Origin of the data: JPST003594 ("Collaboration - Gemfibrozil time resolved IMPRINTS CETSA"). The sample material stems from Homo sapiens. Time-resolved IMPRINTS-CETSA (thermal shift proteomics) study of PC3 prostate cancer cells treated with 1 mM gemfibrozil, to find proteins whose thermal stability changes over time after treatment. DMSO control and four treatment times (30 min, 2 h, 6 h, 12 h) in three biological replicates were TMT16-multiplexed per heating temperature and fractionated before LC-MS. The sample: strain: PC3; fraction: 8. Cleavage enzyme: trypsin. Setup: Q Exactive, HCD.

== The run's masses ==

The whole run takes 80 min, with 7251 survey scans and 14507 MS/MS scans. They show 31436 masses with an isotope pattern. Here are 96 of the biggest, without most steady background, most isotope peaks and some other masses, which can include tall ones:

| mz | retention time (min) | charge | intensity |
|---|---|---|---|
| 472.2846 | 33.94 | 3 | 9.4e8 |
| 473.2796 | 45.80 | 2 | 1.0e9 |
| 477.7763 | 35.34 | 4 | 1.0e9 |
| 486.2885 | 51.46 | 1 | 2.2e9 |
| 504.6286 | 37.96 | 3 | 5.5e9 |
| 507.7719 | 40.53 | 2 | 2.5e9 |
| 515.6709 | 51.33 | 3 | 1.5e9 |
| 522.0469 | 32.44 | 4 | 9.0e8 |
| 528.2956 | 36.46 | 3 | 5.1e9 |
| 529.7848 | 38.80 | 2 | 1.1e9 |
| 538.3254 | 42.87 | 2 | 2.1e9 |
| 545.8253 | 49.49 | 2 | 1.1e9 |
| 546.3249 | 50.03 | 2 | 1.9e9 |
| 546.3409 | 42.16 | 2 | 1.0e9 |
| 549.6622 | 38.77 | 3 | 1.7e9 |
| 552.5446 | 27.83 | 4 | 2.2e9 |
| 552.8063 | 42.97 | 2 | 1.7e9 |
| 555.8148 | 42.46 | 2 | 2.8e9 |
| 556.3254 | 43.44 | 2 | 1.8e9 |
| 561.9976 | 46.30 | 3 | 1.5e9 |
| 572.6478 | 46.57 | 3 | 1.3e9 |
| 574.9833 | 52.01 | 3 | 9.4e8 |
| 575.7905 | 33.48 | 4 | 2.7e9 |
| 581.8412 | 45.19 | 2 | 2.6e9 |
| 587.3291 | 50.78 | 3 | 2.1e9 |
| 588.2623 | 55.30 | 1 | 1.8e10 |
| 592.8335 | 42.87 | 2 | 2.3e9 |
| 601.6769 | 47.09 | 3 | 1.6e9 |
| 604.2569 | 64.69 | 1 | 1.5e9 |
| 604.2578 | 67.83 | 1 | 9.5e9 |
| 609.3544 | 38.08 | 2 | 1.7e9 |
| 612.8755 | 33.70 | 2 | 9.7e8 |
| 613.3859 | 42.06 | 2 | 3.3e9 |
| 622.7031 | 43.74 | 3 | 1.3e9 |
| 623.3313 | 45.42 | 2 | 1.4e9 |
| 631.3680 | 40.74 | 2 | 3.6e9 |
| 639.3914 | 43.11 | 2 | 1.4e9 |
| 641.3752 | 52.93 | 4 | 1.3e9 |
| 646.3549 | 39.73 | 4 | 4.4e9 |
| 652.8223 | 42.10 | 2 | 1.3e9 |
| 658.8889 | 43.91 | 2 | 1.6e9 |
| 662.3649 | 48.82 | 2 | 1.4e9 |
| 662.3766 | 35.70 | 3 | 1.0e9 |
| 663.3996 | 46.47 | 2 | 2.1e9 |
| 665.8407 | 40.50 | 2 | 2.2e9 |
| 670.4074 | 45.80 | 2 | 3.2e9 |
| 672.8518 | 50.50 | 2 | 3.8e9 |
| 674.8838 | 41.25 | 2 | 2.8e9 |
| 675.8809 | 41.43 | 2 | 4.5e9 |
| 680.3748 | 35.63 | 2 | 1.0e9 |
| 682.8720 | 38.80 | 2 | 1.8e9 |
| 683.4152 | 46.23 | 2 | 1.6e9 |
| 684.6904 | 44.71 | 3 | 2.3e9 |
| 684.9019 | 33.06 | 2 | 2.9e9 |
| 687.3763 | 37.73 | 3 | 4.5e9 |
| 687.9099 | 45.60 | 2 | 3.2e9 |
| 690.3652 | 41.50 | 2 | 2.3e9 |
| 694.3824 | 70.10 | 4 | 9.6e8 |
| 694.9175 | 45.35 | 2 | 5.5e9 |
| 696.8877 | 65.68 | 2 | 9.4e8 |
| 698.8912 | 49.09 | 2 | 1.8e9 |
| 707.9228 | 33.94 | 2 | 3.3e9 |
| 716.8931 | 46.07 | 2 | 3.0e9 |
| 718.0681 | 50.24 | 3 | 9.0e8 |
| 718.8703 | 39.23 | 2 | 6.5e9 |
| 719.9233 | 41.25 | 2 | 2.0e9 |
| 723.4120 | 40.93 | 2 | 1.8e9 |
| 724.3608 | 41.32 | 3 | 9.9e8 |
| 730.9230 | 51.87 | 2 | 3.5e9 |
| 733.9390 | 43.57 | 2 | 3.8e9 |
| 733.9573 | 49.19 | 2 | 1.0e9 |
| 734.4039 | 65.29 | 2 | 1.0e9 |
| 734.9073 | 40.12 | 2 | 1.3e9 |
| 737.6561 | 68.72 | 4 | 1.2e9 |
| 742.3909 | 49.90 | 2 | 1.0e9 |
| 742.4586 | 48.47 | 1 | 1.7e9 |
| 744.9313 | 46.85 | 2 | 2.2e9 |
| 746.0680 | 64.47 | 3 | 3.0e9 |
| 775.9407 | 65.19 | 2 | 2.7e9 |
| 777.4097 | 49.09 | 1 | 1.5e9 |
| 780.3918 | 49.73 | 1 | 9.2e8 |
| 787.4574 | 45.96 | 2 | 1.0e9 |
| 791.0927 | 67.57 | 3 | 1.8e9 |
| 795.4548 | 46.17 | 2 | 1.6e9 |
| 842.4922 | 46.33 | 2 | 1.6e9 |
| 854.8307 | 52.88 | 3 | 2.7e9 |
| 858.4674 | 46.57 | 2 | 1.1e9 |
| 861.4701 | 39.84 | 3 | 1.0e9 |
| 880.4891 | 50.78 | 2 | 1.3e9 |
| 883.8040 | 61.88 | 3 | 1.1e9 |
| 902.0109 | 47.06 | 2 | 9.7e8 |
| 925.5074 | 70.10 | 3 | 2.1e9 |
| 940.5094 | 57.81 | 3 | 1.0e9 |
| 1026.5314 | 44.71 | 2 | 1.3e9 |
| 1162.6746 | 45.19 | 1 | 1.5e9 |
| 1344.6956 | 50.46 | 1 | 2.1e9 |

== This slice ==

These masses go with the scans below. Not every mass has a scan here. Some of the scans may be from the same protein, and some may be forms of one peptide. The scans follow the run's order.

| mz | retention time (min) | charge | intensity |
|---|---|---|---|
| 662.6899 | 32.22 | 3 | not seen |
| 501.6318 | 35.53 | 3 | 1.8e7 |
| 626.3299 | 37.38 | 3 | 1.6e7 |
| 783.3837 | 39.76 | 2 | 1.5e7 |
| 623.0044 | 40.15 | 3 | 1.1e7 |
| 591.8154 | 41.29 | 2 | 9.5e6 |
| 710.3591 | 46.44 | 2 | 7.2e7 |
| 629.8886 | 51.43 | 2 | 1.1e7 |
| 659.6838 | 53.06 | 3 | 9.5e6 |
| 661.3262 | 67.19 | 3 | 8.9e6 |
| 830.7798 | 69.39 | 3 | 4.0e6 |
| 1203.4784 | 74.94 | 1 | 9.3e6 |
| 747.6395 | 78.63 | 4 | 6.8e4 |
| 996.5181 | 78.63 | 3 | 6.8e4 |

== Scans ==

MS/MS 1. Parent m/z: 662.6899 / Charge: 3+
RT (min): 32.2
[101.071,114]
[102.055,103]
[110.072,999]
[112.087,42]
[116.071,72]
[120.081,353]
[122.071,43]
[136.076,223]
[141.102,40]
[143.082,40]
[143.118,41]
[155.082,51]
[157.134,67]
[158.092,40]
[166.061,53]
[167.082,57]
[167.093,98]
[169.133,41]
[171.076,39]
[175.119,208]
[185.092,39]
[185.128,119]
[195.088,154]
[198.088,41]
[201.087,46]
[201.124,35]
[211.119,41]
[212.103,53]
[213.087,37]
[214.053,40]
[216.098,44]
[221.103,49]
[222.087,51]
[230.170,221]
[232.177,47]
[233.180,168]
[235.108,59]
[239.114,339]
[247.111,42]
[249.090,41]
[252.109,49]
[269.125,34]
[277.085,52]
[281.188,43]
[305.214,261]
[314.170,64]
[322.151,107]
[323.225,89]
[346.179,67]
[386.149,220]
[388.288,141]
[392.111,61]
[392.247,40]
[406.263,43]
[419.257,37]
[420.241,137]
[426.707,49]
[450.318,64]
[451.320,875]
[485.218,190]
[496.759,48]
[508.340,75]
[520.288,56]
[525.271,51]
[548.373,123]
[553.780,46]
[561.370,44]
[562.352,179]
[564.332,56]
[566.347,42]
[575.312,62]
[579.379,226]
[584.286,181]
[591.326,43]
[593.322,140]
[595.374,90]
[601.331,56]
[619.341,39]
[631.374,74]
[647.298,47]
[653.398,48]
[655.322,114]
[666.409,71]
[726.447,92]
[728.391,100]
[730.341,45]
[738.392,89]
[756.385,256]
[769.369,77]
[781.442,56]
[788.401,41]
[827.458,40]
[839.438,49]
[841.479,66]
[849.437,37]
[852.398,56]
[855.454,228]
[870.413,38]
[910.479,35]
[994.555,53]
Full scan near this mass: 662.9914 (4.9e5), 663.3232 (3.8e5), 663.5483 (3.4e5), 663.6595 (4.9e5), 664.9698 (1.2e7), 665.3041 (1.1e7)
Possible sequences:
1. [TMTpro]-NSSYVHGGVDASGK[TMTpro] | secure
Protein: Ras GTPase-activating protein-binding protein 2 (G3BP2, Q9UN86)
Annotation:
451.320,y1+
508.340,y2+
595.374,y3+
666.409,y4+
781.442,y5+
994.555,y8+
419.257,b1+
593.322,b3+
756.385,b4+
855.454,b5+
496.759,b6++
525.271,b7++
553.780,b8++
575.312,b3-H2O+
728.391,a4+
827.458,a5+
198.088,internal-ASG-H2O
216.098,internal-ASG
252.109,internal-HGG
110.072,imm(H)
136.076,imm(Y)
305.214,whole tag

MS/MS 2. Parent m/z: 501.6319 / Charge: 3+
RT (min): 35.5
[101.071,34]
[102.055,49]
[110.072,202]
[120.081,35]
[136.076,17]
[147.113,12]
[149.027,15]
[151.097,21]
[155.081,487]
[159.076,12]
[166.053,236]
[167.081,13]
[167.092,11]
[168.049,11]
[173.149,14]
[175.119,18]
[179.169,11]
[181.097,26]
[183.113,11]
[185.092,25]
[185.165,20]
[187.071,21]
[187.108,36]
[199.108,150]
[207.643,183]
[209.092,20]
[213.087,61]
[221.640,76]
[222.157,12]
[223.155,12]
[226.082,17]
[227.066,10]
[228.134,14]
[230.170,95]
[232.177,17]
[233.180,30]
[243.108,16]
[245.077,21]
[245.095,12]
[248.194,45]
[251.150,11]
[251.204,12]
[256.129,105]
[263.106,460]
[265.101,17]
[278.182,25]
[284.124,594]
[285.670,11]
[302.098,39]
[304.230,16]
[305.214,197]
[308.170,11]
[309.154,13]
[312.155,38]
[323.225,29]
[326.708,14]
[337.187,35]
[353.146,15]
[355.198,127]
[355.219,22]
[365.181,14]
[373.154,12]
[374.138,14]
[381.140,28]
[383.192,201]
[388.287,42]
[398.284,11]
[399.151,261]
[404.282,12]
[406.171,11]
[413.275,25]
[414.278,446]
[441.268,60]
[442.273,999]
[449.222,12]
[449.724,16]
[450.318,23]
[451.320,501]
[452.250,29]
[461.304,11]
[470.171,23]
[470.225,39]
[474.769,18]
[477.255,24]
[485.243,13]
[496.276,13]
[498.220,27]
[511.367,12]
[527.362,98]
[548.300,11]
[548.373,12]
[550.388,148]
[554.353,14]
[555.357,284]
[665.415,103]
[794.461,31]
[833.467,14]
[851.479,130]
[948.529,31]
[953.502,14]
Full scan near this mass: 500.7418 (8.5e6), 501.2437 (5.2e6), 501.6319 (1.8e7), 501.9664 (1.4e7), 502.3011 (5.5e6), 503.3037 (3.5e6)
Possible sequences:
1. [TMTpro]-HLPGEDVK[TMTpro] | secure
Protein: Solute carrier family 12 member 5 (SLC12A5, Q9H2X9)
Annotation:
451.320,y1+
550.388,y2+
665.415,y3+
794.461,y4+
851.479,y5+
948.529,y6+
474.769,y6++
442.273,b1+
221.640,b1++
555.357,b2+
278.182,b2++
326.708,b3++
355.219,b4++
953.502,b6+
477.255,b6++
833.467,y5-H2O+
414.278,a1+
527.362,a2+
155.081,internal-PG
159.076,internal-GE-CO
187.071,internal-GE
227.066,internal-ED-H2O
245.077,internal-ED
284.124,internal-PGE
302.098,internal-GED
399.151,internal-PGED
498.220,internal-PGEDV
102.055,imm(E)
110.072,imm(H)
305.214,whole tag

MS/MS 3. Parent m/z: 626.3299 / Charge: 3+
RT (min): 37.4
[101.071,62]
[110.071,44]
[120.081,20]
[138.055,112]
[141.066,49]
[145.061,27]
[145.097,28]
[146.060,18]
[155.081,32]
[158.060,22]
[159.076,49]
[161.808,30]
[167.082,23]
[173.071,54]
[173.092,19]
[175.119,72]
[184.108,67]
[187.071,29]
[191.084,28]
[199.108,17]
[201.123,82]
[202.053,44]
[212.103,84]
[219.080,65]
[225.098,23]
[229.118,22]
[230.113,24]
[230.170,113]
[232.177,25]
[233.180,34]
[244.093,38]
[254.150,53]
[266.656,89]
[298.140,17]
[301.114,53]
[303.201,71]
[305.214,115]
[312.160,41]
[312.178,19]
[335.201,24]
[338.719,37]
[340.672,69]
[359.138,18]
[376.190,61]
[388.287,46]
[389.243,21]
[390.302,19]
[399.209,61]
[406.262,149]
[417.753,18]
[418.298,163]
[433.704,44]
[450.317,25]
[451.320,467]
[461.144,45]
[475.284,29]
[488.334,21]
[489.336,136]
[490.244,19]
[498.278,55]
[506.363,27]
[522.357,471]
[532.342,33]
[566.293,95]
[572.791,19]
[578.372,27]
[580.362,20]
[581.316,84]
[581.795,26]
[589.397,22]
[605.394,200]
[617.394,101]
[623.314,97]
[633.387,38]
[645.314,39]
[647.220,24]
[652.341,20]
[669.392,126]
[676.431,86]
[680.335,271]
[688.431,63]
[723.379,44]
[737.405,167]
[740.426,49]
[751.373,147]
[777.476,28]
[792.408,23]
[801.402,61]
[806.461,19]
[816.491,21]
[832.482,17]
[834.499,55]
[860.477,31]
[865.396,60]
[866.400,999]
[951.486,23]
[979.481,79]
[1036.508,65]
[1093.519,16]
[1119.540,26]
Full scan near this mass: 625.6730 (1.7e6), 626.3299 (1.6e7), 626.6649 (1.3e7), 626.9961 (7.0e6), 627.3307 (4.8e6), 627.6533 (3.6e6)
Possible sequences:
1. [TMTpro]-TC[Carbamidomethyl]GGADIGTAM[Oxidation]AK[TMTpro] | secure
Protein: Alpha-aminoadipic semialdehyde dehydrogenase (ALDH7A1, P49419)
Annotation:
451.320,y1+
522.357,y2+
669.392,y3+
335.201,y3++
740.426,y4+
406.262,b1+
566.293,b2+
623.314,b3+
680.335,b4+
751.373,b5+
866.400,b6+
979.481,b7+
1036.508,b8+
605.394,y3-CH4SO+
303.201,y3-CH4SO++
676.431,y4-CH4SO+
777.476,y5-CH4SO+
834.499,y6-CH4SO+
1119.540,b9-H2O+
652.341,a4+
723.379,a5+
951.486,a7+
141.066,internal-GT-H2O
145.097,internal-TA-CO
155.081,internal-TA-H2O
159.076,internal-GT
173.092,internal-TA
187.071,internal-AD
191.084,internal-AM[Oxidation]-CO
201.123,internal-DI-CO
212.103,internal-GTA-H2O
219.080,internal-AM[Oxidation]
229.118,internal-DI
230.113,internal-GTA
244.093,internal-GAD
301.114,internal-GGAD
305.214,whole tag

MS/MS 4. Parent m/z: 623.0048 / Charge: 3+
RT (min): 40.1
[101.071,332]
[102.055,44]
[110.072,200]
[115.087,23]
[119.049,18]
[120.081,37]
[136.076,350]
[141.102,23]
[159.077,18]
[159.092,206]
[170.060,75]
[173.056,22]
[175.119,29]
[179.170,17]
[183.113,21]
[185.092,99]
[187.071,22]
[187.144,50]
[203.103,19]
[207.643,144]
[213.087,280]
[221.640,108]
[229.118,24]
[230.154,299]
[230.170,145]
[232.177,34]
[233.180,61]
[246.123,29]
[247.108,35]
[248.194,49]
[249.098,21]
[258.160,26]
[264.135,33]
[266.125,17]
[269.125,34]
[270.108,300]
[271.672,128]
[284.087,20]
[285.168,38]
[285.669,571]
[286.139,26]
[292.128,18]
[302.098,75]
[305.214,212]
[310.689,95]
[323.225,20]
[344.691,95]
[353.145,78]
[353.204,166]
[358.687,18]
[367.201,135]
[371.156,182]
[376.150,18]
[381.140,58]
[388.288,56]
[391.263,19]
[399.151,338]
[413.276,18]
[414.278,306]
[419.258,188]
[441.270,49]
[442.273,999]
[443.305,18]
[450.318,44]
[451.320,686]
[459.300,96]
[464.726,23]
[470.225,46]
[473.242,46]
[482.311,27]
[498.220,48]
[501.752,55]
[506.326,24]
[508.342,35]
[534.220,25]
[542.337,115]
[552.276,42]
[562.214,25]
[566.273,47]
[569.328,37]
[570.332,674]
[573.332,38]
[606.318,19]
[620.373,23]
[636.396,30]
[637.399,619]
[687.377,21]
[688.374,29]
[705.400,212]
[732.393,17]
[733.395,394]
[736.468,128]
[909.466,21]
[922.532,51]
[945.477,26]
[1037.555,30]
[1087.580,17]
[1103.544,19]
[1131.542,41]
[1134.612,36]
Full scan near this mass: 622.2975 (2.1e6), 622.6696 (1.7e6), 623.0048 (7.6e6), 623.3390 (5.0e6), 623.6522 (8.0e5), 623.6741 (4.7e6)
Possible sequences:
1. [TMTpro]-HQYPDGEVWK[TMTpro] | secure
Protein: Mitochondrial enolase superfamily member 1 (ENOSF1, Q7L5Y1)
Annotation:
451.320,y1+
637.399,y2+
736.468,y3+
922.532,y5+
1037.555,y6+
1134.612,y7+
442.273,b1+
221.640,b1++
570.332,b2+
285.669,b2++
733.395,b3+
367.201,b3++
945.477,b5+
473.242,b5++
501.752,b6++
1131.542,b7+
566.273,b7++
620.373,y2-NH3+
310.689,y2-NH3++
358.687,b3-NH3++
464.726,b5-NH3++
414.278,a1+
542.337,a2+
705.400,a3+
1103.544,a7+
159.077,internal-GE-CO
173.056,internal-DG
185.092,internal-PD-CO
187.071,internal-GE
213.087,internal-PD
229.118,internal-EV
264.135,internal-QY-CO
270.108,internal-PDG
284.087,internal-DGE-H2O
286.139,internal-GEV
292.128,internal-QY
302.098,internal-DGE
376.150,internal-YPD
399.151,internal-PDGE
498.220,internal-PDGEV
101.071,imm(Q)
102.055,imm(E)
110.072,imm(H)
136.076,imm(Y)
159.092,imm(W)
305.214,whole tag

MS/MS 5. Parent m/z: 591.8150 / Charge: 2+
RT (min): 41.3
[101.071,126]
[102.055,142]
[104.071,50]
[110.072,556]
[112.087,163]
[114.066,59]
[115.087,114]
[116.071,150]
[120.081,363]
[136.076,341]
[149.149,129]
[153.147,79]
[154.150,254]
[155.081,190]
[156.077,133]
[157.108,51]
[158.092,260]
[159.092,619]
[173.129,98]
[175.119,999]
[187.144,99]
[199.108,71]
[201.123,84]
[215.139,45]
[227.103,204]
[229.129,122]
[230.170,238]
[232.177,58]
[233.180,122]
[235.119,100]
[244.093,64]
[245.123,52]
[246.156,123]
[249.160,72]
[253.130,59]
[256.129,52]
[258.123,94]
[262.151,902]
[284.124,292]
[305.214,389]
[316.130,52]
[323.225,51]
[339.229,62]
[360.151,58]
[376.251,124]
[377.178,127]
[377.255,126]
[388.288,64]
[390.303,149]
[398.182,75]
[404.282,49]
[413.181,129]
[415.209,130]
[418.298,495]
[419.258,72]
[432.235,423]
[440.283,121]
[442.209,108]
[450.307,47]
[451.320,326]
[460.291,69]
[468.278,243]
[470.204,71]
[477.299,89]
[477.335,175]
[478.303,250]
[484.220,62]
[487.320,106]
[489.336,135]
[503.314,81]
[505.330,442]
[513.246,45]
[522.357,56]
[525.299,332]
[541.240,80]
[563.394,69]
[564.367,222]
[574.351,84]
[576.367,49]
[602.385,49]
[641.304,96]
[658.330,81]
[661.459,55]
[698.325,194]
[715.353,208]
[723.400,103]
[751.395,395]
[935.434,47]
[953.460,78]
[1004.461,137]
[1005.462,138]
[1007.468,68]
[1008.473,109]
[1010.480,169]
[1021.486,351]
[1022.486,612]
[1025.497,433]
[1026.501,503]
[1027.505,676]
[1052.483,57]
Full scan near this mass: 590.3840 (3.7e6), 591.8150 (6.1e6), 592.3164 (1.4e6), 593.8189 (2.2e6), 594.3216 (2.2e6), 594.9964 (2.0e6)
Possible sequences:
1. [TMTpro]-YGPEWAR | probable
Protein: Uncharacterized protein C1orf198 (C1orf198, Q9H425)
Annotation:
175.119,y1+
246.156,y2+
432.235,y3+
658.330,y5+
715.353,y6+
468.278,b1+
525.299,b2+
751.395,b4+
157.108,y1-H2O+
158.092,y1-NH3+
229.129,y2-NH3+
415.209,y3-NH3+
641.304,y5-NH3+
698.325,y6-NH3+
440.283,a1+
723.400,a4+
284.124,internal-GPE
413.181,internal-PEW
470.204,internal-GPEW
484.220,internal-PEWA
102.055,imm(E)
112.087,imm(R-NH3)
136.076,imm(Y)
159.092,imm(W)
305.214,whole tag

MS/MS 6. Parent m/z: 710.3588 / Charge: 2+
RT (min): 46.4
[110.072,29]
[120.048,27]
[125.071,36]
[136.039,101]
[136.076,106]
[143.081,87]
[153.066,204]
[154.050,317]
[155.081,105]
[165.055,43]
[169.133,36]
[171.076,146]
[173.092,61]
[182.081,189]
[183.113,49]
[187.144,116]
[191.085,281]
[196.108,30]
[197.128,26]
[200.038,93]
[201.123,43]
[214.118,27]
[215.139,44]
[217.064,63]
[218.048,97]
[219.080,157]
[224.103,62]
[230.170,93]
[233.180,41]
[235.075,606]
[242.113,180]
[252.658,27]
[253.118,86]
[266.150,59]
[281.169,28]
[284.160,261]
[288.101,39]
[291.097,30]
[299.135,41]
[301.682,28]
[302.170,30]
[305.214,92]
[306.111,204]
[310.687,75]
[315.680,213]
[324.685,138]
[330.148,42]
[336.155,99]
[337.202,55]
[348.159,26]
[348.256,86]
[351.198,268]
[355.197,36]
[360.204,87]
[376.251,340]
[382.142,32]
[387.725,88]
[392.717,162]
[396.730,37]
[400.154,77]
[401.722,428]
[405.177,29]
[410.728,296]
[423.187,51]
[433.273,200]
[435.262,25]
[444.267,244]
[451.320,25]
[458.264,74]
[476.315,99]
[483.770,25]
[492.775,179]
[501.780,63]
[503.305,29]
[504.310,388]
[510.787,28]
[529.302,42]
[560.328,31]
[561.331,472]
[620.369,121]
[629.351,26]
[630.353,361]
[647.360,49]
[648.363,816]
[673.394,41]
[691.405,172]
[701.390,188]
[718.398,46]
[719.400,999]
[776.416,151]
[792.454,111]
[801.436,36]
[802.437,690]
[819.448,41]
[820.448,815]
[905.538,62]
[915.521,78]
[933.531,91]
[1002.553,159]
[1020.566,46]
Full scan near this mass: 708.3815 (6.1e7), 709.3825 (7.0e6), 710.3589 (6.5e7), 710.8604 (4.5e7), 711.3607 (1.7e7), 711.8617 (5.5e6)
Possible sequences:
1. [TMTpro]-AGAGSATLSM[Oxidation]AY | secure
Protein: Malate dehydrogenase, mitochondrial (MDH2, P40926)
Annotation:
182.081,y1+
253.118,y2+
400.154,y3+
376.251,b1+
433.273,b2+
504.310,b3+
561.331,b4+
648.363,b5+
719.400,b6+
820.448,b7+
933.531,b8+
1020.566,b9+
336.155,y3-CH4SO+
382.142,y3-H2O+
423.187,y4-CH4SO+
630.353,b5-H2O+
701.390,b6-H2O+
802.437,b7-H2O+
915.521,b8-H2O+
1002.553,b9-H2O+
348.256,a1+
476.315,a3+
620.369,a5+
691.405,a6+
792.454,a7+
905.538,a8+
155.081,internal-AT-H2O
173.092,internal-AT
183.113,internal-LS-H2O
187.144,internal-TL-CO
191.085,internal-M[Oxidation]A-CO
197.128,internal-TL-H2O
201.123,internal-LS
215.139,internal-TL
217.064,internal-SM[Oxidation]-H2O
219.080,internal-M[Oxidation]A
235.075,internal-SM[Oxidation]
284.160,internal-TLS-H2O
288.101,internal-SM[Oxidation]A-H2O
302.170,internal-TLS
306.111,internal-SM[Oxidation]A
330.148,internal-LSM[Oxidation]-H2O
348.159,internal-LSM[Oxidation]
136.076,imm(Y)
305.214,whole tag

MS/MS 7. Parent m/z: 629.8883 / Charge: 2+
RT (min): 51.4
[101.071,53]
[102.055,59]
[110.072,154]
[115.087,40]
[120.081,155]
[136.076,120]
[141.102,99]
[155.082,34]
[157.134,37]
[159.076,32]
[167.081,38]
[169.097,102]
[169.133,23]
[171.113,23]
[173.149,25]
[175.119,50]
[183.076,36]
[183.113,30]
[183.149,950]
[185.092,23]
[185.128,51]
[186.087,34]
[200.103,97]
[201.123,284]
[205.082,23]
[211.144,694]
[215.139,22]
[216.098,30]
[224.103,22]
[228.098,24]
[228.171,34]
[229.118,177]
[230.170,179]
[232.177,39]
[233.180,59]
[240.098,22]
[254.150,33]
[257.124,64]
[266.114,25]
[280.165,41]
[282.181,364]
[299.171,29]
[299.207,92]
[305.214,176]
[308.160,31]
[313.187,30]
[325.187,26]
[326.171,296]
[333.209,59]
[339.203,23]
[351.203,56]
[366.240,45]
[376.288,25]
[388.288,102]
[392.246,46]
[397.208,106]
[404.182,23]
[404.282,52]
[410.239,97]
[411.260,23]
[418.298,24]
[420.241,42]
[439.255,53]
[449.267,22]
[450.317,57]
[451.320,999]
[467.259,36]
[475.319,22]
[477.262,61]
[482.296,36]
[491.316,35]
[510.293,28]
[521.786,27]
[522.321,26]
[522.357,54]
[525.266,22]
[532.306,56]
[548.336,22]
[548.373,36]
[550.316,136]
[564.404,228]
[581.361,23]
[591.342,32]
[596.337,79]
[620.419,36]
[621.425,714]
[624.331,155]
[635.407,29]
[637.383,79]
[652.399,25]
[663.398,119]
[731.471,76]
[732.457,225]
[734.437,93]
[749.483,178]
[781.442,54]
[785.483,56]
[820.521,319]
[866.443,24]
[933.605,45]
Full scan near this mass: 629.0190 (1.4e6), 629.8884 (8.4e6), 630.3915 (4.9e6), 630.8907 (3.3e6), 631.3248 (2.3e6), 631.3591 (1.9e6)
Possible sequences:
1. DLPLAQGIK[TMTpro] | secure
Protein: Alpha-aminoadipic semialdehyde dehydrogenase (ALDH7A1, P49419)
Annotation:
451.320,y1+
564.404,y2+
621.425,y3+
749.483,y4+
820.521,y5+
933.605,y6+
229.118,b2+
326.171,b3+
439.255,b4+
510.293,b5+
731.471,y4-H2O+
732.457,y4-NH3+
308.160,b3-H2O+
201.123,a2+
411.260,a4+
482.296,a5+
257.124,internal-AQG
282.181,internal-PLA
299.171,internal-QGI
313.187,internal-LAQ
410.239,internal-PLAQ
467.259,internal-PLAQG
101.071,imm(Q)
305.214,whole tag

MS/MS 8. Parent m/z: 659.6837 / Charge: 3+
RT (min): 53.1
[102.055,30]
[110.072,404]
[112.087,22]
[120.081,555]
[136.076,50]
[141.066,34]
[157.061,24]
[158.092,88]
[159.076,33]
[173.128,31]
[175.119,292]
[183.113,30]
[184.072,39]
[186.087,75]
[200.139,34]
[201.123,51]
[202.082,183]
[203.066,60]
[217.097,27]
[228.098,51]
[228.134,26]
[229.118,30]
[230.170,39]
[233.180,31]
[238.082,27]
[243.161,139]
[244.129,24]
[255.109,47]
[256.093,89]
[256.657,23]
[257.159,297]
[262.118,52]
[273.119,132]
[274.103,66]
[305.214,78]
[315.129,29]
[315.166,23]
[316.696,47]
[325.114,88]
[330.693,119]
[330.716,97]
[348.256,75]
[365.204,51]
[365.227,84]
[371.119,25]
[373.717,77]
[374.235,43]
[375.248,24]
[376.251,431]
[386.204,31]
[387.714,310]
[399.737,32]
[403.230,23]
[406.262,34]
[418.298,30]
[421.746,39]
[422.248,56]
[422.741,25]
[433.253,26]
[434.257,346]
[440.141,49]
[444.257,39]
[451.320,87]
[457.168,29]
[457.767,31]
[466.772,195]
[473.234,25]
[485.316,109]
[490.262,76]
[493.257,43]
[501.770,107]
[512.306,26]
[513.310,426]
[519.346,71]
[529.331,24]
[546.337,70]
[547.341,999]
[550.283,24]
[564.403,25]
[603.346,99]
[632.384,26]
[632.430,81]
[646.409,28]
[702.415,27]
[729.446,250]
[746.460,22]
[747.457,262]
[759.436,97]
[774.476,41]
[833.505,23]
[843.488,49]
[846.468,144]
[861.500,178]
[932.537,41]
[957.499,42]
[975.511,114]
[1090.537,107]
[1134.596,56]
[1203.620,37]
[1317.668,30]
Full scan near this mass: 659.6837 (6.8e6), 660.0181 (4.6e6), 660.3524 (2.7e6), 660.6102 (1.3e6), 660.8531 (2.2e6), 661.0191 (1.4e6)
Possible sequences:
1. [TMTpro]-AHFNLDESGVLSLDR | secure
Protein: Hypoxia up-regulated protein 1 (HYOU1, Q9Y4L1)
Annotation:
175.119,y1+
403.230,y3+
490.262,y4+
603.346,y5+
702.415,y6+
759.436,y7+
846.468,y8+
975.511,y9+
1090.537,y10+
1203.620,y11+
1317.668,y12+
376.251,b1+
513.310,b2+
257.159,b2++
330.693,b3++
387.714,b4++
444.257,b5++
501.770,b6++
158.092,y1-NH3+
273.119,y2-NH3+
386.204,y3-NH3+
473.234,y4-NH3+
957.499,y9-H2O+
493.257,b6-NH3++
348.256,a1+
485.316,a2+
632.384,a3+
173.128,internal-LS-CO
183.113,internal-LS-H2O
200.139,internal-NL-CO
201.123,internal-LS
228.134,internal-NL
229.118,internal-LD
244.129,internal-SGV
256.093,internal-ESG-H2O
262.118,internal-FN
274.103,internal-ESG
102.055,imm(E)
110.072,imm(H)
112.087,imm(R-NH3)
120.081,imm(F)
305.214,whole tag

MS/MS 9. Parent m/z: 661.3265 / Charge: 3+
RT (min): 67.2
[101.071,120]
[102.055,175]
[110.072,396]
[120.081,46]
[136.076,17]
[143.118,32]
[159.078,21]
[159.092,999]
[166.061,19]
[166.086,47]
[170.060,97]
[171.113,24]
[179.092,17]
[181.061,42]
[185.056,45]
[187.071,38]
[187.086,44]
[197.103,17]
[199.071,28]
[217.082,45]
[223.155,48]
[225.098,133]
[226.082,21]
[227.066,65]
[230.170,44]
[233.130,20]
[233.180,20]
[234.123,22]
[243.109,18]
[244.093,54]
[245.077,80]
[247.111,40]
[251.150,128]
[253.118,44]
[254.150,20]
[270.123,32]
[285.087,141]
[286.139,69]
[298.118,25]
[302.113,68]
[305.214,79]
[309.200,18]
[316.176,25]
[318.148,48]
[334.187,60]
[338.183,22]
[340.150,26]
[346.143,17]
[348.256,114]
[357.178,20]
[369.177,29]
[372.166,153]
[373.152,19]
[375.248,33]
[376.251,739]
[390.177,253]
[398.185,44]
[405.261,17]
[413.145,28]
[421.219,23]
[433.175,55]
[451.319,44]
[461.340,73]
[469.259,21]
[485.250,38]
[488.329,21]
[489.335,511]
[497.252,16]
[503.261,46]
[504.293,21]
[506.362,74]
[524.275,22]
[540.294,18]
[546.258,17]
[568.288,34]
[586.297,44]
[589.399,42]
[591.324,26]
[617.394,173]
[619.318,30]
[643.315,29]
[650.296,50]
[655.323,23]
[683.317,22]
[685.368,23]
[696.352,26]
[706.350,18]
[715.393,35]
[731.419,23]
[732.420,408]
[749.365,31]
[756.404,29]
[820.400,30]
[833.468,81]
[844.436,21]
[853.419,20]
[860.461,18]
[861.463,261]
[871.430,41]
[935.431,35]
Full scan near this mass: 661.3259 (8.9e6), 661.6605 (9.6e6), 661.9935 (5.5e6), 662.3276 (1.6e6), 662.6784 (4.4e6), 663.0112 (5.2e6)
Possible sequences: no peptide assigned

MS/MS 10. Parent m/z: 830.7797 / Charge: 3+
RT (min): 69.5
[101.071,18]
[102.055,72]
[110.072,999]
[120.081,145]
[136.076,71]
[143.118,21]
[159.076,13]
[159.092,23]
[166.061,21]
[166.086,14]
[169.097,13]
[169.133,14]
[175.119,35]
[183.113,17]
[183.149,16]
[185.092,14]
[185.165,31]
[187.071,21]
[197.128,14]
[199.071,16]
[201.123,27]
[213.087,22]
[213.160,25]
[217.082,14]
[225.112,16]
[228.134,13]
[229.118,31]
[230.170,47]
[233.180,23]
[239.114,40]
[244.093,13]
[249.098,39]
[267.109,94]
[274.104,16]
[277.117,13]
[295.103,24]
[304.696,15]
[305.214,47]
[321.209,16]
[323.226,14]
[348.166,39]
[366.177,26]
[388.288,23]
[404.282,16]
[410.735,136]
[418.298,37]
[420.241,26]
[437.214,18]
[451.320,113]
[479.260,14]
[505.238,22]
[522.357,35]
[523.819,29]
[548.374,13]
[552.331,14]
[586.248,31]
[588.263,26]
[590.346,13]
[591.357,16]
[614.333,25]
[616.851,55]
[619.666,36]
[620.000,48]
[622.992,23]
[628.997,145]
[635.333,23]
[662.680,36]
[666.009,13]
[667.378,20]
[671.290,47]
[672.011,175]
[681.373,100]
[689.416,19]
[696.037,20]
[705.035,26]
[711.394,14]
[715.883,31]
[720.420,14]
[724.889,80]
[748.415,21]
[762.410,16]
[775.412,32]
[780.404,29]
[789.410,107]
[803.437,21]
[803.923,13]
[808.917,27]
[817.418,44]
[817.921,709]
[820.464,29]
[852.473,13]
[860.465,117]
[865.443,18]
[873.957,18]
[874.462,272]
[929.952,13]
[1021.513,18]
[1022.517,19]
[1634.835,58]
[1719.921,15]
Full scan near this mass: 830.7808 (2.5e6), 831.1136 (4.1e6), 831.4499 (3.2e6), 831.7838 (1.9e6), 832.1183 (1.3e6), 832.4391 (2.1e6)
Possible sequences: not identified

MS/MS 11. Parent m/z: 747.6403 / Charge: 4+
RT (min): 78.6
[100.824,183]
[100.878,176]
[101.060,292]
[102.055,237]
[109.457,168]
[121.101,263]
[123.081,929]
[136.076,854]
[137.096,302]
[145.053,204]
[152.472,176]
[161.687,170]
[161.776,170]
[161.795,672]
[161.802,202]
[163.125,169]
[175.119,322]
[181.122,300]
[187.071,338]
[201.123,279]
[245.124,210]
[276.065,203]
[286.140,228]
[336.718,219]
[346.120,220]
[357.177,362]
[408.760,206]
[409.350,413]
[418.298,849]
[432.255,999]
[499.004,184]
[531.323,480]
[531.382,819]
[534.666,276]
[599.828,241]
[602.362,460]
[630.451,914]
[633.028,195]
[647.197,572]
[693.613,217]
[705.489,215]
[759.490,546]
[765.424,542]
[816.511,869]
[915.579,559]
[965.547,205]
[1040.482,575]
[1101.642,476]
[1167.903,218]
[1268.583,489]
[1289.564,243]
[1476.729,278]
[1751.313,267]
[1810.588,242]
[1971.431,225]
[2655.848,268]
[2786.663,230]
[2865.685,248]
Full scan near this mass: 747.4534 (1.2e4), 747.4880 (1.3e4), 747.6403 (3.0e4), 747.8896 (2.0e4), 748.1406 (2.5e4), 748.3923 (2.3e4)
Possible sequences:
1. [TMTpro]-ILVEGVGEVQEYVDIC[Carbamidomethyl]DYAVGLSR | secure
Protein: Alpha-aminoadipic semialdehyde dehydrogenase (ALDH7A1, P49419)
Annotation:
175.119,y1+
432.255,y4+
531.323,y5+
602.362,y6+
765.424,y7+
1040.482,y9+
1268.583,y11+
418.298,b1+
531.382,b2+
630.451,b3+
759.490,b4+
816.511,b5+
915.579,b6+
1101.642,b8+
245.124,y2-NH3+
187.071,internal-EG
201.123,internal-LS
276.065,internal-C[Carbamidomethyl]D
286.140,internal-VEG
357.177,internal-EVQ
102.055,imm(E)
136.076,imm(Y)

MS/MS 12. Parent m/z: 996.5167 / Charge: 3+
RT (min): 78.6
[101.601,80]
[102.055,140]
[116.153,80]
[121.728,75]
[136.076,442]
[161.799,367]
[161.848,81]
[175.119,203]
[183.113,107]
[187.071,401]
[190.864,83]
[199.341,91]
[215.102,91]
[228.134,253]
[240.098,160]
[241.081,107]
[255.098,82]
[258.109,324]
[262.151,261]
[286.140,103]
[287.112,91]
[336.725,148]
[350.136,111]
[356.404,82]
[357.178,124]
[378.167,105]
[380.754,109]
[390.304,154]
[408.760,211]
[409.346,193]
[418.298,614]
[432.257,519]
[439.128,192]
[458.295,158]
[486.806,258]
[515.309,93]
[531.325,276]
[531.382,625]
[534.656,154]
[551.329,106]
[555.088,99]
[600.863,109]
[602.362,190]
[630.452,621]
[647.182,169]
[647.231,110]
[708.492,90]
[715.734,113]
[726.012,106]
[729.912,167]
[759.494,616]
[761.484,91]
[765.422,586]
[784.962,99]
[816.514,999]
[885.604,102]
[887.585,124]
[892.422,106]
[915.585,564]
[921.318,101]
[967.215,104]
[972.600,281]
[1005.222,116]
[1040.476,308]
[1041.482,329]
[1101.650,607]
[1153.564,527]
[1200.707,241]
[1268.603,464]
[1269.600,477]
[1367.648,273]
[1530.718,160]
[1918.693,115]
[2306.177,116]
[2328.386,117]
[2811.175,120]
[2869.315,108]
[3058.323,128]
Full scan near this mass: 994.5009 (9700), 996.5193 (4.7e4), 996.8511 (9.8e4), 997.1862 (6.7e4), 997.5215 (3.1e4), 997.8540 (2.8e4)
Same neutral mass as scan 11, at another charge and at about the same time. Recurring here: scan 11's b8+, y1+, y4+, y5+, y6+, y7+, y9+ and y11+.
Possible sequences:
1. [TMTpro]-ILVEGVGEVQEYVDIC[Carbamidomethyl]DYAVGLSR | secure
Protein: Alpha-aminoadipic semialdehyde dehydrogenase (ALDH7A1, P49419)
Annotation:
175.119,y1+
262.151,y2+
432.257,y4+
531.325,y5+
602.362,y6+
765.422,y7+
1040.476,y9+
1153.564,y10+
1268.603,y11+
1367.648,y12+
1530.718,y13+
418.298,b1+
531.382,b2+
630.452,b3+
759.494,b4+
816.514,b5+
915.585,b6+
972.600,b7+
1101.650,b8+
1200.707,b9+
390.304,a1+
887.585,a6+
187.071,internal-EG
215.102,internal-VD
228.134,internal-VQ
240.098,internal-QE-H2O
258.109,internal-QE
286.140,internal-VEG
350.136,internal-DYA
357.178,internal-EVQ
378.167,internal-YVD
439.128,internal-C[Carbamidomethyl]DY
102.055,imm(E)
136.076,imm(Y)
1041.482,y9+ isotope
1269.600,y11+ isotope

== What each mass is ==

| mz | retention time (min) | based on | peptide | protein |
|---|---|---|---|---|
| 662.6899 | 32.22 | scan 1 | [TMTpro]-NSSYVHGGVDASGK[TMTpro] | G3BP2 |
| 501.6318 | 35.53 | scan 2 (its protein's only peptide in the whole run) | [TMTpro]-HLPGEDVK[TMTpro] | SLC12A5 (rests on one peptide) |
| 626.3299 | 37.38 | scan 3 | [TMTpro]-TC[Carbamidomethyl]GGADIGTAM[Oxidation]AK[TMTpro] | ALDH7A1 |
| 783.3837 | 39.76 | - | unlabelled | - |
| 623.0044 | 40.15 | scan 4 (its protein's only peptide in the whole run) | [TMTpro]-HQYPDGEVWK[TMTpro] | ENOSF1 (rests on one peptide) |
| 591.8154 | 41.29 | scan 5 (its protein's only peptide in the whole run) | [TMTpro]-YGPEWAR | C1orf198 (rests on one peptide) |
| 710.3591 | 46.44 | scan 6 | [TMTpro]-AGAGSATLSM[Oxidation]AY | MDH2 |
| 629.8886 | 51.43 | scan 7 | DLPLAQGIK[TMTpro] | ALDH7A1 |
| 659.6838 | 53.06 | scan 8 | [TMTpro]-AHFNLDESGVLSLDR | HYOU1 |
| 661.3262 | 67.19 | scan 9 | unlabelled | - |
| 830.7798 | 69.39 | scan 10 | unlabelled | - |
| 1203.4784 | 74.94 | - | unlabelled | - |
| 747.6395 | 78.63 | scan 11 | [TMTpro]-ILVEGVGEVQEYVDIC[Carbamidomethyl]DYAVGLSR | ALDH7A1 |
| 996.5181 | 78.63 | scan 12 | [TMTpro]-ILVEGVGEVQEYVDIC[Carbamidomethyl]DYAVGLSR | ALDH7A1 |

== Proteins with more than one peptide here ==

- Scans 3, 7, 11 and 12: 3 peptides of Alpha-aminoadipic semialdehyde dehydrogenase (ALDH7A1, P49419). These scans cover residues 139-162, 251-263 and 529-537 of its 539 residues.